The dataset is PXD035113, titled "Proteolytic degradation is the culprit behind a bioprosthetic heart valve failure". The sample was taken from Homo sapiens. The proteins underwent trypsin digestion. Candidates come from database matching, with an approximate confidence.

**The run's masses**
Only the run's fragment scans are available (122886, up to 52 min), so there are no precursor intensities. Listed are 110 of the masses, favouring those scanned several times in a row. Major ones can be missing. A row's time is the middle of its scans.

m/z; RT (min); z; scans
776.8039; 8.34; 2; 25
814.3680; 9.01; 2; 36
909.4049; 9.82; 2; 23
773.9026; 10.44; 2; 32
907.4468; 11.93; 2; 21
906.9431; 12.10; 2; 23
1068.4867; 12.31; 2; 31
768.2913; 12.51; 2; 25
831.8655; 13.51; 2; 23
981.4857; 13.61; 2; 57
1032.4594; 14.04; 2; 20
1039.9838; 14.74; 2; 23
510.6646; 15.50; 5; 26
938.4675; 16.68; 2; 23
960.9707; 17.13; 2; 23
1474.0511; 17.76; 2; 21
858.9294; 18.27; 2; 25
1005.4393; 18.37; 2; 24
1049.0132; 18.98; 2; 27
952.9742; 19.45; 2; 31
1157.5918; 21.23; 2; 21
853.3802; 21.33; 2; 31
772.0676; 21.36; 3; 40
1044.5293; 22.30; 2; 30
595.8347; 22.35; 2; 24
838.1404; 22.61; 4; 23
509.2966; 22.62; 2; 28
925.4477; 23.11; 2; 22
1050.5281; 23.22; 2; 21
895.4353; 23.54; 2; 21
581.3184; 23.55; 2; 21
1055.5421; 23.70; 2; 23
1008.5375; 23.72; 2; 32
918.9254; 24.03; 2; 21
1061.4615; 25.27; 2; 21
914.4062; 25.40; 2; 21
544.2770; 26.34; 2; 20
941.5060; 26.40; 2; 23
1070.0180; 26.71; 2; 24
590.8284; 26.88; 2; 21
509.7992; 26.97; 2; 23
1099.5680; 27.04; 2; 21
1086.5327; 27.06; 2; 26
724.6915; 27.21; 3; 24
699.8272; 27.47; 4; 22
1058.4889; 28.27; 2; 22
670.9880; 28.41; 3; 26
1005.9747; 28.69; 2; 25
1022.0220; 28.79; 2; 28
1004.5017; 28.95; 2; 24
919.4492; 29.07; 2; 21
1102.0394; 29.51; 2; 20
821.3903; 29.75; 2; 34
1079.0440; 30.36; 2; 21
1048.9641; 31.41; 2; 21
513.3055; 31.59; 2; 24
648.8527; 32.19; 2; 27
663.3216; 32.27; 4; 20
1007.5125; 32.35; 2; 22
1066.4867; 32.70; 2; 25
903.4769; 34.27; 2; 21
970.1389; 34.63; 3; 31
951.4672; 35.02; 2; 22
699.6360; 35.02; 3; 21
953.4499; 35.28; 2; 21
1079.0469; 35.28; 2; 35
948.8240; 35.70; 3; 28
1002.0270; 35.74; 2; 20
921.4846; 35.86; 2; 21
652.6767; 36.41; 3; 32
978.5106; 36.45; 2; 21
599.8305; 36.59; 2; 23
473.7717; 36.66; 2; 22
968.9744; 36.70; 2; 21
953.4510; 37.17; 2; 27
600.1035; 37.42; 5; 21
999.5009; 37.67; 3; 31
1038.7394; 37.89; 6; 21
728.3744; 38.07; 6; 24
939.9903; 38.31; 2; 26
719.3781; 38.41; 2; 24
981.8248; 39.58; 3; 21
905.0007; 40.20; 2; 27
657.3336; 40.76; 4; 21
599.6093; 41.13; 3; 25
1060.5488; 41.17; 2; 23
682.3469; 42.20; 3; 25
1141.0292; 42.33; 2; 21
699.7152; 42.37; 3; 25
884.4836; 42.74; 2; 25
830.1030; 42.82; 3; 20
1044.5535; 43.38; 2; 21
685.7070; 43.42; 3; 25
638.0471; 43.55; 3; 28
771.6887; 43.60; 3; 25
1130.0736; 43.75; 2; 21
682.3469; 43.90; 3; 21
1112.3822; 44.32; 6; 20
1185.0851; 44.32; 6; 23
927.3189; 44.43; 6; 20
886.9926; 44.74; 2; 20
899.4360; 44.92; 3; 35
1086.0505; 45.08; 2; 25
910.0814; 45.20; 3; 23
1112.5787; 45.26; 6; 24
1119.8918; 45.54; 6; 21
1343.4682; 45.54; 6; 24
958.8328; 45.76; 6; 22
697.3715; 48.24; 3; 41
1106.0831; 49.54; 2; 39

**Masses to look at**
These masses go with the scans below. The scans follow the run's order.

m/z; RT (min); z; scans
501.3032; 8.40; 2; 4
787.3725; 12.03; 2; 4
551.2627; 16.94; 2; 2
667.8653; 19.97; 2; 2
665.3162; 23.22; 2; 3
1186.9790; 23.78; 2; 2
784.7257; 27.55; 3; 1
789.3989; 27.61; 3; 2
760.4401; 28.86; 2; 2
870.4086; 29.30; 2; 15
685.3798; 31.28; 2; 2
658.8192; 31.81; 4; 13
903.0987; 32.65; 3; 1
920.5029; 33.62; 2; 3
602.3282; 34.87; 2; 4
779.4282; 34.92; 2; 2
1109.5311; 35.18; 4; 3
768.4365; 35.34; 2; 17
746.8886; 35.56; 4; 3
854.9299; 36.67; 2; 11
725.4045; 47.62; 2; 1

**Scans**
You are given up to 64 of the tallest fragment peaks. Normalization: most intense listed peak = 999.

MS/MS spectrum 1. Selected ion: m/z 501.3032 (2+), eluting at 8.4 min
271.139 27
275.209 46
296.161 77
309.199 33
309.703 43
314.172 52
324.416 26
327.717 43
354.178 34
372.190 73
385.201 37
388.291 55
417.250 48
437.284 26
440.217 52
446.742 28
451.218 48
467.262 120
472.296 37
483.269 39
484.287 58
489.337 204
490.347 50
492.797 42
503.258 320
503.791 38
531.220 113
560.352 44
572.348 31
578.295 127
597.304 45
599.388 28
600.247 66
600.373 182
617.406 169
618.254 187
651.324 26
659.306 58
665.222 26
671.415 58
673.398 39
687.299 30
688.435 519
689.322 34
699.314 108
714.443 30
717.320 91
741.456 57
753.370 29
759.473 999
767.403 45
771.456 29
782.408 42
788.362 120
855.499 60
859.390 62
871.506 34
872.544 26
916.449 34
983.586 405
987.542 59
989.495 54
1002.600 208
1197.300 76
Fragment matches: 275.209 [y2]; 388.291 [y3]; 489.337 [y4]; 617.406 [y5]; 309.199 [y5++]; 688.435 [y6]; 759.473 [y7]; 872.544 [y8]; 314.172 [b3]; 385.201 [b4]; 855.499 [b8]; 599.388 [y5-H2O]; 600.373 [y5-NH3]; 671.415 [y6-NH3]; 741.456 [y7-H2O]; 296.161 [b3-H2O]; 492.797 [parent-NH3++]; 271.139 [internal AAQ]; 372.190 [internal AAQT]
Putative peptide: ELAAQTIKK (99%)

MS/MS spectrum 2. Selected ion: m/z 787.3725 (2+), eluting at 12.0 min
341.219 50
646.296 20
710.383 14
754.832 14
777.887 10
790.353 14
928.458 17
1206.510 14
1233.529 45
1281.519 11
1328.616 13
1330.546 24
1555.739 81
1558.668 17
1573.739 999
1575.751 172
Fragment matches: 341.219 [y3]; 928.458 [y8]; 646.296 [b5]; 1233.529 [b10]; 1573.739 [parent]
Putative peptide: ITC[+57.0215]RN[+0.9840]GQWSEPPK (55%); or other (45%)

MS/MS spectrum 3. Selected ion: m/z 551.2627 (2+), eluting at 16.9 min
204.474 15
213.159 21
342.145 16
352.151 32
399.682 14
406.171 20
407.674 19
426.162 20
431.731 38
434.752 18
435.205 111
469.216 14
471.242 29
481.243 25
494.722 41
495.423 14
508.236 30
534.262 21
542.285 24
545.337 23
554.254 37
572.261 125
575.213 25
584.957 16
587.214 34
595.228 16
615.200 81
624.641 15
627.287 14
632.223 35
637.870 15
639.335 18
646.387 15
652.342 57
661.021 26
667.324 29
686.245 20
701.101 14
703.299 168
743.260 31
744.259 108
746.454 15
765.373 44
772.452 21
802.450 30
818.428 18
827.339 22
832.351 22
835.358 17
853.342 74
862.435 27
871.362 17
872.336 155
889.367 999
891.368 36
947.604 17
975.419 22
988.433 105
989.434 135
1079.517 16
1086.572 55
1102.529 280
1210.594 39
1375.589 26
Fragment matches: 435.205 [y3]; 572.261 [y4]; 703.299 [y5]; 352.151 [y5++]; 832.351 [y6]; 889.367 [y7]; 988.433 [y8]; 494.722 [y8++]; 213.159 [b2]; 667.324 [b6]; 827.339 [b7]; 554.254 [y4-H2O]; 407.674 [y6-H2O++]; 871.362 [y7-H2O]; 872.336 [y7-NH3]
Putative peptide: LVGEMHC[+57.0215]QK (99%)

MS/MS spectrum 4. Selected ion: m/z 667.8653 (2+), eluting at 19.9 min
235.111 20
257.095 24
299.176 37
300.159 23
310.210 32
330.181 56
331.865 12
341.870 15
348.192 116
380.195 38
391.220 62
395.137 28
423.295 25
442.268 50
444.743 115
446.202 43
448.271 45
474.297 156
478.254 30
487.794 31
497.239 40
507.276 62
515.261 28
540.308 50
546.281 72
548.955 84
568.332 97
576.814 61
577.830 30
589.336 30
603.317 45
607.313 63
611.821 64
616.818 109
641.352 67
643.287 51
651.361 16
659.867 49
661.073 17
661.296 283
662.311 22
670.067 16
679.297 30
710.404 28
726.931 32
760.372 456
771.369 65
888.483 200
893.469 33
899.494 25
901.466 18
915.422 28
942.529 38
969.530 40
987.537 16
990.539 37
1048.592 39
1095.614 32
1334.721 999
Fragment matches: 546.281 [y4]; 661.296 [y5]; 760.372 [y6]; 888.483 [y7]; 444.743 [y7++]; 987.537 [y8]; 348.192 [b3]; 507.276 [b9++]; 643.287 [y5-H2O]; 969.530 [y8-H2O]; 330.181 [b3-H2O]; 1334.721 [parent]; 442.268 [internal VKVD]
Putative peptide: LSFVKVDSHFR (99%)

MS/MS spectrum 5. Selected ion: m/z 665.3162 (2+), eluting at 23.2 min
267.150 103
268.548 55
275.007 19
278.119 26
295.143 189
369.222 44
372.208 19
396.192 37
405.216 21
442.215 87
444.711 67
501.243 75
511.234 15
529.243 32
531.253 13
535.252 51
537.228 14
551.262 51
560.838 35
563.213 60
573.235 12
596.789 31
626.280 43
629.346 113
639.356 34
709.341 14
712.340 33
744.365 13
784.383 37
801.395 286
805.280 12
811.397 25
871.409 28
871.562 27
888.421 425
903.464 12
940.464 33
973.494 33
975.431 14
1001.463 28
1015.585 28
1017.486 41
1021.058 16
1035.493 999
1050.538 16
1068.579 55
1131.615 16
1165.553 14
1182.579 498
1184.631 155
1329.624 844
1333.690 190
Fragment matches: 501.243 [y3]; 629.346 [y4]; 744.365 [y5]; 801.395 [y6]; 888.421 [y7]; 444.711 [y7++]; 1035.493 [y8]; 1182.579 [y9]; 295.143 [b2]; 442.215 [b3]; 529.243 [b4]; 871.409 [y7-NH3]; 1017.486 [y8-H2O]; 1165.553 [y9-NH3]; 511.234 [b4-H2O]; 975.431 [b8-NH3]; 267.150 [a2]; 1329.624 [parent]
Putative peptide: FFFSGDKYYR (99%)

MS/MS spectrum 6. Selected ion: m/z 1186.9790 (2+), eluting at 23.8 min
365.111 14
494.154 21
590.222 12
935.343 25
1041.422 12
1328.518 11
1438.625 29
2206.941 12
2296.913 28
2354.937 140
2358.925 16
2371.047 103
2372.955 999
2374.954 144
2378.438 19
Fragment matches: 365.111 [y3]; 494.154 [y4]; 935.343 [y8]; 1328.518 [y11]; 1041.422 [y16++]; 1438.625 [b10]; 590.222 [b4-NH3]; 2372.955 [parent]
Putative peptide: QYWEYQFQHQPSQEEC[+57.0215]EG (90%)

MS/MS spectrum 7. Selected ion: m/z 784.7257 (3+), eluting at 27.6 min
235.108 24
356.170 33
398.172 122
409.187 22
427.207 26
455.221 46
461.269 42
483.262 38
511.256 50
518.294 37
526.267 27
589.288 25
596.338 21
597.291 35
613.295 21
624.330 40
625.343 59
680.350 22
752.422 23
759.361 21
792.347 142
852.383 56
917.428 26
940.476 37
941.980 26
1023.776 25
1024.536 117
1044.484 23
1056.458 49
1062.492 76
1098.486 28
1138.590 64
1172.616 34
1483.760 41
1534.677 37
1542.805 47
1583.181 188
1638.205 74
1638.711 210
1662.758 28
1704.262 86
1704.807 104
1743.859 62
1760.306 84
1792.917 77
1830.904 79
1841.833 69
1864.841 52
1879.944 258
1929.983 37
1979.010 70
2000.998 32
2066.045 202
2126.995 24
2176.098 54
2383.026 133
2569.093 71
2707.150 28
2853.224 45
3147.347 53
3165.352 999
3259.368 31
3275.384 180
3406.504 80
Fragment matches: 625.343 [y6]; 1172.616 [y10]; 1542.805 [y13]; 1792.917 [y15]; 1879.944 [y16]; 940.476 [y16++]; 1979.010 [y17]; 2066.045 [y18]; 2176.098 [y19-H2O]; 455.221 [b5-H2O]; 792.347 [b8-H2O]
Putative peptide: ASQSVSSYLAWYQQKPGQAPR (90%)

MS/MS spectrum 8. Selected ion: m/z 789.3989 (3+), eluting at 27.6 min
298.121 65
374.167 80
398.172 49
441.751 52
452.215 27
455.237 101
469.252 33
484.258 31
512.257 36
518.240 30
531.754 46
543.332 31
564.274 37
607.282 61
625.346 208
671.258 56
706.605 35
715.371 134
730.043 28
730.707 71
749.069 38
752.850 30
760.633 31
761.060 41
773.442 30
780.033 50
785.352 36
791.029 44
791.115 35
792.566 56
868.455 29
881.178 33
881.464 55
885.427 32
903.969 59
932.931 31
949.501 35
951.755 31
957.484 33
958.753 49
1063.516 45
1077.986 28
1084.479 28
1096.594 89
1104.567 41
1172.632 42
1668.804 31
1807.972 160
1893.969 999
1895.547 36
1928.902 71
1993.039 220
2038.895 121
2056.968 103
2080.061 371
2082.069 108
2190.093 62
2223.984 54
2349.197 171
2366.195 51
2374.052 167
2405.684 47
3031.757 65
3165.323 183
Fragment matches: no assignments
Putative peptide: no peptide assigned

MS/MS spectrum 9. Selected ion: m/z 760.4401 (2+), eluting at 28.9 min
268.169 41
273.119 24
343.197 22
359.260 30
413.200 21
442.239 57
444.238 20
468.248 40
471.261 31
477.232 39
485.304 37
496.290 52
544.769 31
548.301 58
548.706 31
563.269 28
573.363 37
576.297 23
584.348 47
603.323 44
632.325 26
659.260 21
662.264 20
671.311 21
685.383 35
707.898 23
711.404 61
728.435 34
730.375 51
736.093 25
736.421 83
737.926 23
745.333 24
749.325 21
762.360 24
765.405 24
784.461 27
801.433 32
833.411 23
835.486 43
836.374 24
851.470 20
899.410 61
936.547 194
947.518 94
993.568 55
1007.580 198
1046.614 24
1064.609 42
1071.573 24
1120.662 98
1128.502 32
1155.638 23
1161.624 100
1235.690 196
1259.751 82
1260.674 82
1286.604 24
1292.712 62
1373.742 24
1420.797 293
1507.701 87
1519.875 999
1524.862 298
Fragment matches: 359.260 [y3]; 573.363 [y5]; 736.421 [y6]; 835.486 [y7]; 936.547 [y8]; 1007.580 [y9]; 1120.662 [y10]; 1235.690 [y11]; 1420.797 [y12]; 584.348 [b5]; 685.383 [b6]; 343.197 [b6++]; 784.461 [b7]; 947.518 [b8]; 1161.624 [b10]; 1260.674 [b11]; 1373.742 [b12]; 268.169 [b2-NH3]; 1519.875 [parent]; 477.232 [internal VYVD]
Putative peptide: VK[+57.0215]DLATVYVDVLK (50%); or [+57.0215]-VKDLATVYVDVLK (15%); or VKD[+57.0215]LATVYVDVLK (5%); or other (30%)

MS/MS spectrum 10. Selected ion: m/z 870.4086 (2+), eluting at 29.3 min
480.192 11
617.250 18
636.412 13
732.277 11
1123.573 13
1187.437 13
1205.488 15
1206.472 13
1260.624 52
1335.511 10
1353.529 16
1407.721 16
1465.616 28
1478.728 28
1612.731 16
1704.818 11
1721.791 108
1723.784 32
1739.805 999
Fragment matches: 636.412 [y5]; 1123.573 [y9]; 1260.624 [y10]; 1478.728 [y12]; 480.192 [b4]; 617.250 [b5]; 732.277 [b6]; 1465.616 [b12]; 1187.437 [b10-H2O]; 1335.511 [b11-NH3]; 1739.805 [parent]
Putative peptide: C[+57.0215]TAFHDNEETFLKK (90%)

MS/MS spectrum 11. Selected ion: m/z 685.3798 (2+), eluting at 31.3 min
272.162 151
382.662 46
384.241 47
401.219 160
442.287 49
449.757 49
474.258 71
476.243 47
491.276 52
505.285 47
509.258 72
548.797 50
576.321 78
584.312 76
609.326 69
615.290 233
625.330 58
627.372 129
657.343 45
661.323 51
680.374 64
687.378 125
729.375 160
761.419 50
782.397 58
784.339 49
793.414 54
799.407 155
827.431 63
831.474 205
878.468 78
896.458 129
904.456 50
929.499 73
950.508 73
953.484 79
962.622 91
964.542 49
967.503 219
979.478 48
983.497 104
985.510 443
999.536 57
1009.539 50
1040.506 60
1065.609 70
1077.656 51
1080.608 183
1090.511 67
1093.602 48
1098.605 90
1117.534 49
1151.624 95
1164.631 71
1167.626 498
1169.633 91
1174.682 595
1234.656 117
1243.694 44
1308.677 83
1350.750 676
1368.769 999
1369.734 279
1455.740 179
Fragment matches: 609.326 [y6]; 680.374 [y7]; 827.431 [y8]; 985.510 [y10]; 1098.605 [y11]; 1169.633 [y12]; 272.162 [b3]; 761.419 [b8]; 999.536 [b10]; 548.797 [b11++]; 1167.626 [b12]; 584.312 [b12++]; 967.503 [y10-H2O]; 1151.624 [y12-H2O]; 576.321 [y12-H2O++]
Putative peptide: SLALGTFAHTPALA (99%)

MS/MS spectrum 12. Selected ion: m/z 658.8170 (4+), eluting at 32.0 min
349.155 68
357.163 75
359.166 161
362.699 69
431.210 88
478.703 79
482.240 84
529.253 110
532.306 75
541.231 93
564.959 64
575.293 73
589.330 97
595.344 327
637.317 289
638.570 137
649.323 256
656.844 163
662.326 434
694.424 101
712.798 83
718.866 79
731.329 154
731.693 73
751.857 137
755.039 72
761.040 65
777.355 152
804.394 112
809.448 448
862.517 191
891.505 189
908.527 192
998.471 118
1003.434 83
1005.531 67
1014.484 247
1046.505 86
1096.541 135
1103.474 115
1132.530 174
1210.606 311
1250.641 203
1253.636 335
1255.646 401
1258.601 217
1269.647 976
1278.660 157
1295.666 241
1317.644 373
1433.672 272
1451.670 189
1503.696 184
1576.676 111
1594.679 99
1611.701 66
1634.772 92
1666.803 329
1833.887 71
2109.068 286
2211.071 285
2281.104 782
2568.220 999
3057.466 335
Fragment matches: no assignments
Putative peptide: none found

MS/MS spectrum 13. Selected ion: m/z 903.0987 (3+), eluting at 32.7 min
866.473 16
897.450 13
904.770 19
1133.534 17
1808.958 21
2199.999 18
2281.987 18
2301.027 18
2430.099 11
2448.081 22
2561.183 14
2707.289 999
Fragment matches: 2281.987 [y19]; 866.473 [b7]; 2199.999 [b18]; 2301.027 [b19]; 2448.081 [b20]; 2561.183 [b21]; 2430.099 [b20-H2O]; 2707.289 [parent]
Putative peptide: [+57.0215]-LVRPEVDVMC[+57.0215]TAFHDNEETFLK (30%); or other (70%)

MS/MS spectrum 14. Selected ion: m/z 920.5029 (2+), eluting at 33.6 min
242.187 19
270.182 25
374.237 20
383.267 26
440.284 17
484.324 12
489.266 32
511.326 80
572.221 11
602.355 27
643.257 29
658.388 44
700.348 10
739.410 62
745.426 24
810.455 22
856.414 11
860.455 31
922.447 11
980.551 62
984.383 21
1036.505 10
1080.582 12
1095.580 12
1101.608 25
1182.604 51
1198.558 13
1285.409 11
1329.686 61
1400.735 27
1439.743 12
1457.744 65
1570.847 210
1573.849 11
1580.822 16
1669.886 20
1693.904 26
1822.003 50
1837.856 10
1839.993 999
Fragment matches: 374.237 [y3]; 602.355 [y5]; 739.410 [y6]; 980.551 [y8]; 860.455 [b8]; 1101.608 [b10]; 1580.822 [b14]; 1693.904 [b15]; 242.187 [y2-H2O]
Putative peptide: VSKAVEVM[+15.9949]IQHVENLK (90%)

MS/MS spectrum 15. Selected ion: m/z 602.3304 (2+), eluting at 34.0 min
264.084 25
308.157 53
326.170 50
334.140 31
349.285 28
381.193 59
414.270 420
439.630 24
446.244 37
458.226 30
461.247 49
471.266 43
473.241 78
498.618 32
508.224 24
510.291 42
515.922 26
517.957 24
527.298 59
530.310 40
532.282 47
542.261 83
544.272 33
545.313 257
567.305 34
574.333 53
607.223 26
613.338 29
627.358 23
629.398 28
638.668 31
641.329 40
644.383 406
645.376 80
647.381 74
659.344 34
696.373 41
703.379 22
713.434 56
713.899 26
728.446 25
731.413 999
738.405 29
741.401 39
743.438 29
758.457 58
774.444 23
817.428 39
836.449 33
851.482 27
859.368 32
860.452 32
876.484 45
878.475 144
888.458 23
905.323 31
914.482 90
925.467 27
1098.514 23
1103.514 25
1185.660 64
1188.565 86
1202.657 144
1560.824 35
Fragment matches: 414.270 [y4]; 545.313 [y5]; 644.383 [y6]; 731.413 [y7]; 878.475 [y8]; 326.170 [b3]; 473.241 [b4]; 659.344 [b6]; 627.358 [y6-NH3]; 308.157 [b3-H2O]; 542.261 [b5-H2O]; 641.329 [b6-H2O]
Putative peptide: ET[-18.0106]LFSVMPGLK (60%); or E[-18.0106]TLFSVMPGLK (30%)

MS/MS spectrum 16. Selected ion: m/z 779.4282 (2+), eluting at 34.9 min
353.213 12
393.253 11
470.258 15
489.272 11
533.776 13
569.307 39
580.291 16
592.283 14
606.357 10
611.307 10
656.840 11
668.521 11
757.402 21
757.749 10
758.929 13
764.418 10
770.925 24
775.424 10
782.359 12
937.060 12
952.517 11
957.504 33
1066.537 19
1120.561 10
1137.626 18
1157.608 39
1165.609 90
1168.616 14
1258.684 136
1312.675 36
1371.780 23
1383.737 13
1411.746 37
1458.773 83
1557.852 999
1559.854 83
Fragment matches: 393.253 [y3]; 606.357 [y5]; 957.504 [y8]; 1157.608 [y10]; 1258.684 [y11]; 1458.773 [y13]; 1066.537 [b10]; 1165.609 [b11]; 1312.675 [b12]; 1411.746 [b13]; 470.258 [b5-H2O]; 770.925 [parent-NH3++]; 1557.852 [parent]
Putative peptide: VSITSITVENVFVK + a sodium ion in place of a proton (+21.982 Da) (site open) (90%)

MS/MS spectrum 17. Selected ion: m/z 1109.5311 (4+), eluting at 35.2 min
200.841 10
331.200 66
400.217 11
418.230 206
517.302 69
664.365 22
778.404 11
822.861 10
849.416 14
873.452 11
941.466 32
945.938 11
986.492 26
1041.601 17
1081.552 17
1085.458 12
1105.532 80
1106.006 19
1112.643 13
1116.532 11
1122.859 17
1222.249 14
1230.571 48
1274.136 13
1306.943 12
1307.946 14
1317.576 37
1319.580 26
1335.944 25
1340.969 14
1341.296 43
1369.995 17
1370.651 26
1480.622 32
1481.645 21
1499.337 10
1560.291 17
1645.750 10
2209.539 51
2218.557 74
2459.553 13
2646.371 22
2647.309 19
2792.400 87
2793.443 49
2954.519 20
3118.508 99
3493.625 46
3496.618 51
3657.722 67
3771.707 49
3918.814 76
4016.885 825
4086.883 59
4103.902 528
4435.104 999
Fragment matches: 331.200 [y3]; 418.230 [y4]; 517.302 [y5]; 664.365 [y6]; 778.404 [y7]; 941.466 [y8]; 1317.576 [y11]; 1480.622 [y12]; 1081.552 [b18++]; 849.416 [b22+++]; 2792.400 [b24]; 3118.508 [b26]; 3657.722 [b30]; 3771.707 [b31]; 3918.814 [b32]; 1306.943 [b32+++]; 400.217 [y4-H2O]; 4086.883 [b34-H2O]; 4435.104 [parent]
Putative peptide: INHGILYDEEKYKPFSQVPTGEVFYYSC[+57.0215]EYNFVSPSK (90%)

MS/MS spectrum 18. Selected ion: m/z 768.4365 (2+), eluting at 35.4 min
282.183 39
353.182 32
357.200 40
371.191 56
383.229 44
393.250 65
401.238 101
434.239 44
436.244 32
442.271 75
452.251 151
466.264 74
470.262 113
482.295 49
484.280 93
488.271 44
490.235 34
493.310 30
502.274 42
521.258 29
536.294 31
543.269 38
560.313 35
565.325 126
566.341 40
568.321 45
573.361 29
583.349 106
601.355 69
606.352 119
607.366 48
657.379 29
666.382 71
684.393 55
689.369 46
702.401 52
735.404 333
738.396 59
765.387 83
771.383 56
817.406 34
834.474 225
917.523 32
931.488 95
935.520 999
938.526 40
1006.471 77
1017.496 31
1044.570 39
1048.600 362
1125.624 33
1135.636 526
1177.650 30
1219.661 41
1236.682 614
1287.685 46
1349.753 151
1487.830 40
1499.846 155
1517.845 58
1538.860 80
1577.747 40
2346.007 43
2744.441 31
Relative to scan 16, the neutral mass is about 21.98 Da lighter. Shared peaks include that scan's y3. Moved by the same mass: scan 16's y8 to 935.520, y10 to 1135.636, y11 to 1236.682.
Fragment matches: 393.250 [y3]; 735.404 [y6]; 834.474 [y7]; 935.520 [y8]; 1048.600 [y9]; 1135.636 [y10]; 568.321 [y10++]; 1236.682 [y11]; 1349.753 [y12]; 401.238 [b4]; 488.271 [b5]; 601.355 [b6]; 702.401 [b7]; 1219.661 [y11-NH3]; 666.382 [y12-H2O++]; 282.183 [b3-H2O]; 383.229 [b4-H2O]; 470.262 [b5-H2O]; 583.349 [b6-H2O]; 684.393 [b7-H2O]; 1125.624 [b11-H2O]; 573.361 [a6]
Putative peptide: VSITSITVENVFVK (99%)

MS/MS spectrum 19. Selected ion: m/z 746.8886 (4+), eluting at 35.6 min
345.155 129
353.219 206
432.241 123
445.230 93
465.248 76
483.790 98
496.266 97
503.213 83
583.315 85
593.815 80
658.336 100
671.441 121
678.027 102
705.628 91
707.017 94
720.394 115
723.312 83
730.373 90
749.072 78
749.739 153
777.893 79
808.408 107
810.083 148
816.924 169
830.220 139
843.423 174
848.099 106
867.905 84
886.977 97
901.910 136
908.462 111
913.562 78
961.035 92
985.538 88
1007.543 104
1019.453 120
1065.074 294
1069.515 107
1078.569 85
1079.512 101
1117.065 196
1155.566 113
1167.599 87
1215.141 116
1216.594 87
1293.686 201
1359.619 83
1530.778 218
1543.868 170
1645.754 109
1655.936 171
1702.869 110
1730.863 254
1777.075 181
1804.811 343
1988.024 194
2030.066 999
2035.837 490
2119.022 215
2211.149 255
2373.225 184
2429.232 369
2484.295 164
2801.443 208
Fragment matches: 432.241 [y4]; 843.423 [y7]; 1293.686 [y11]; 1702.869 [y14]; 908.462 [y15++]; 1988.024 [y17]; 2119.022 [y18]; 707.017 [y18+++]; 810.083 [y21+++]; 345.155 [b3]
Putative peptide: IAC[+57.0215]VLPVLMDGIQSH[+57.0215]PQKPFYTVGEK (25%); or IAC[+57.0215]VLPVLM[+57.0215]DGIQSHPQKPFYTVGEK (5%); or IAC[+57.0215]VLPVLMD[+57.0215]GIQSHPQKPFYTVGEK (5%); or other (65%)

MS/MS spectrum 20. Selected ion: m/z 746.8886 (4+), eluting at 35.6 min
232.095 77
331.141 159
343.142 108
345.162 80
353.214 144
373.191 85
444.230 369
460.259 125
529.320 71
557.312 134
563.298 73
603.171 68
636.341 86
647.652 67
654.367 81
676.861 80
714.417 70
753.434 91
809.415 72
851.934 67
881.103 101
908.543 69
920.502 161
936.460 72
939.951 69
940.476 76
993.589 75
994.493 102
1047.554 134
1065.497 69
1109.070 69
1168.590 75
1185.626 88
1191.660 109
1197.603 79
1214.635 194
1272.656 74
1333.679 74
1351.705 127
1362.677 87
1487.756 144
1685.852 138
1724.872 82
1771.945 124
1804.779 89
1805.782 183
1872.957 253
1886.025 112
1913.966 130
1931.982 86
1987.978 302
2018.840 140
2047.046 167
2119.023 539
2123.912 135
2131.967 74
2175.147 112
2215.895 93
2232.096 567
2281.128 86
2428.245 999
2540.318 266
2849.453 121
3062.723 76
Fragment matches: 940.476 [y8]; 563.298 [y9++]; 1487.756 [y12]; 851.934 [y14++]; 1872.957 [y16]; 1987.978 [y17]; 994.493 [y17++]; 2119.023 [y18]; 2232.096 [y19]; 2428.245 [y21]; 1214.635 [y21++]; 345.162 [b3]; 444.230 [b4]; 557.312 [b5]; 654.367 [b6]; 753.434 [b7]; 1333.679 [y11-NH3]; 1685.852 [y14-NH3]; 809.415 [b15-NH3++]; 529.320 [a5]; 331.141 [internal AC[+57.0215]V]; 373.191 [internal C[+57.0215]VL]
Putative peptide: IAC[+57.0215]VLPVLMDGIQSHPQK[+57.0215]PFYTVGEK (35%); or other (65%)

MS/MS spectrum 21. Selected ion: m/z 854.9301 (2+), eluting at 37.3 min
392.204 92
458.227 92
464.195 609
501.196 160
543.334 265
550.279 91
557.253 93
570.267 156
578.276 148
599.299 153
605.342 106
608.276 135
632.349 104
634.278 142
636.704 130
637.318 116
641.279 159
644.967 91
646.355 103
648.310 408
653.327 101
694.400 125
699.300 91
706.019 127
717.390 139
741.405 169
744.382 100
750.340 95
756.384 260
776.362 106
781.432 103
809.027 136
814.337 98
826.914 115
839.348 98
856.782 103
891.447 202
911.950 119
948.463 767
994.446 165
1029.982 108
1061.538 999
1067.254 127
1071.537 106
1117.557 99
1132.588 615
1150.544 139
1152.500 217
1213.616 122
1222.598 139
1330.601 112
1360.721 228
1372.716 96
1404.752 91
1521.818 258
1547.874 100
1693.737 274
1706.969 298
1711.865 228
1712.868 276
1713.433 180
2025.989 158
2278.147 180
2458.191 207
Fragment matches: 543.334 [y4]; 891.447 [y7]; 948.463 [y8]; 1061.538 [y9]; 1132.588 [y10]; 464.195 [b3]; 648.310 [b5]; 744.382 [b6-NH3]; 557.253 [internal C[+57.0215]PWL]
Putative peptide: WYNLAIGSTC[+57.0215]PWLK (90%)

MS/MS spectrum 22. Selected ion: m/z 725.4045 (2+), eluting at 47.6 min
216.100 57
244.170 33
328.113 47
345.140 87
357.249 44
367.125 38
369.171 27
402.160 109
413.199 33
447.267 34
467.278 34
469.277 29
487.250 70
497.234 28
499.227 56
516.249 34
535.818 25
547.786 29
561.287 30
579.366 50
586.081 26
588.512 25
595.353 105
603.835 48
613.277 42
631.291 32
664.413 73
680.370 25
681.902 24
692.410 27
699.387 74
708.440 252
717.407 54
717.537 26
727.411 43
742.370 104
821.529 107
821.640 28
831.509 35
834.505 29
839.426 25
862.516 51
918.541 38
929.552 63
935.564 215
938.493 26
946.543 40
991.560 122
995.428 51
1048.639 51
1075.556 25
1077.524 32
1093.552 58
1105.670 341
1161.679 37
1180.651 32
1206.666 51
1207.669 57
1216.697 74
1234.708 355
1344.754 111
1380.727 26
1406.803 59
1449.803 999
Fragment matches: 244.170 [y2]; 357.249 [y3]; 595.353 [y5]; 708.440 [y6]; 821.529 [y7]; 935.564 [y8]; 1048.639 [y9]; 1105.670 [y10]; 1234.708 [y11]; 681.902 [y12++]; 216.100 [b2]; 345.140 [b3]; 402.160 [b4]; 742.370 [b7]; 1093.552 [b10]; 1206.666 [b11]; 603.835 [b11++]; 918.541 [y8-NH3]; 1216.697 [y11-H2O]; 1344.754 [y12-H2O]; 328.113 [b3-NH3]; 497.234 [b5-H2O]; 938.493 [b9-H2O]; 1075.556 [b10-H2O]; 1449.803 [parent]; 1207.669 [b11 iso1]
Putative peptide: SQEGINILTHLPK (99%)

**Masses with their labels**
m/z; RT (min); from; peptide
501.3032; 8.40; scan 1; ELAAQTIKK
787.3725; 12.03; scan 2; ITC[+57.0215]RN[+0.9840]GQWSEPPK (uncertain)
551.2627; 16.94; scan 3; LVGEMHC[+57.0215]QK
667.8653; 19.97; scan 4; LSFVKVDSHFR
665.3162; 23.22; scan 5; FFFSGDKYYR
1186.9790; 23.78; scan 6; QYWEYQFQHQPSQEEC[+57.0215]EG
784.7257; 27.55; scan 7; ASQSVSSYLAWYQQKPGQAPR
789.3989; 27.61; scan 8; no label
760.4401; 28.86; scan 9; VK[+57.0215]DLATVYVDVLK (uncertain)
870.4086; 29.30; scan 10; C[+57.0215]TAFHDNEETFLKK
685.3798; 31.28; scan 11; SLALGTFAHTPALA
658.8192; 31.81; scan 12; no label
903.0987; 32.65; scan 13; [+57.0215]-LVRPEVDVMC[+57.0215]TAFHDNEETFLK (only a guess)
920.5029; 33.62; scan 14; VSKAVEVM[+15.9949]IQHVENLK
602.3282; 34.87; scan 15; ET[-18.0106]LFSVMPGLK (site uncertain)
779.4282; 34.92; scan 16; VSITSITVENVFVK with a sodium ion in place of a proton (+21.982 Da) (unlocalised)
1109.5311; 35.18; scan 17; INHGILYDEEKYKPFSQVPTGEVFYYSC[+57.0215]EYNFVSPSK
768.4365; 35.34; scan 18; VSITSITVENVFVK
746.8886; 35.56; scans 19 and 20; IAC[+57.0215]VLPVLMDGIQSHPQK[+57.0215]PFYTVGEK (only a guess)
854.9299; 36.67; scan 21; WYNLAIGSTC[+57.0215]PWLK
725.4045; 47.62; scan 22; SQEGINILTHLPK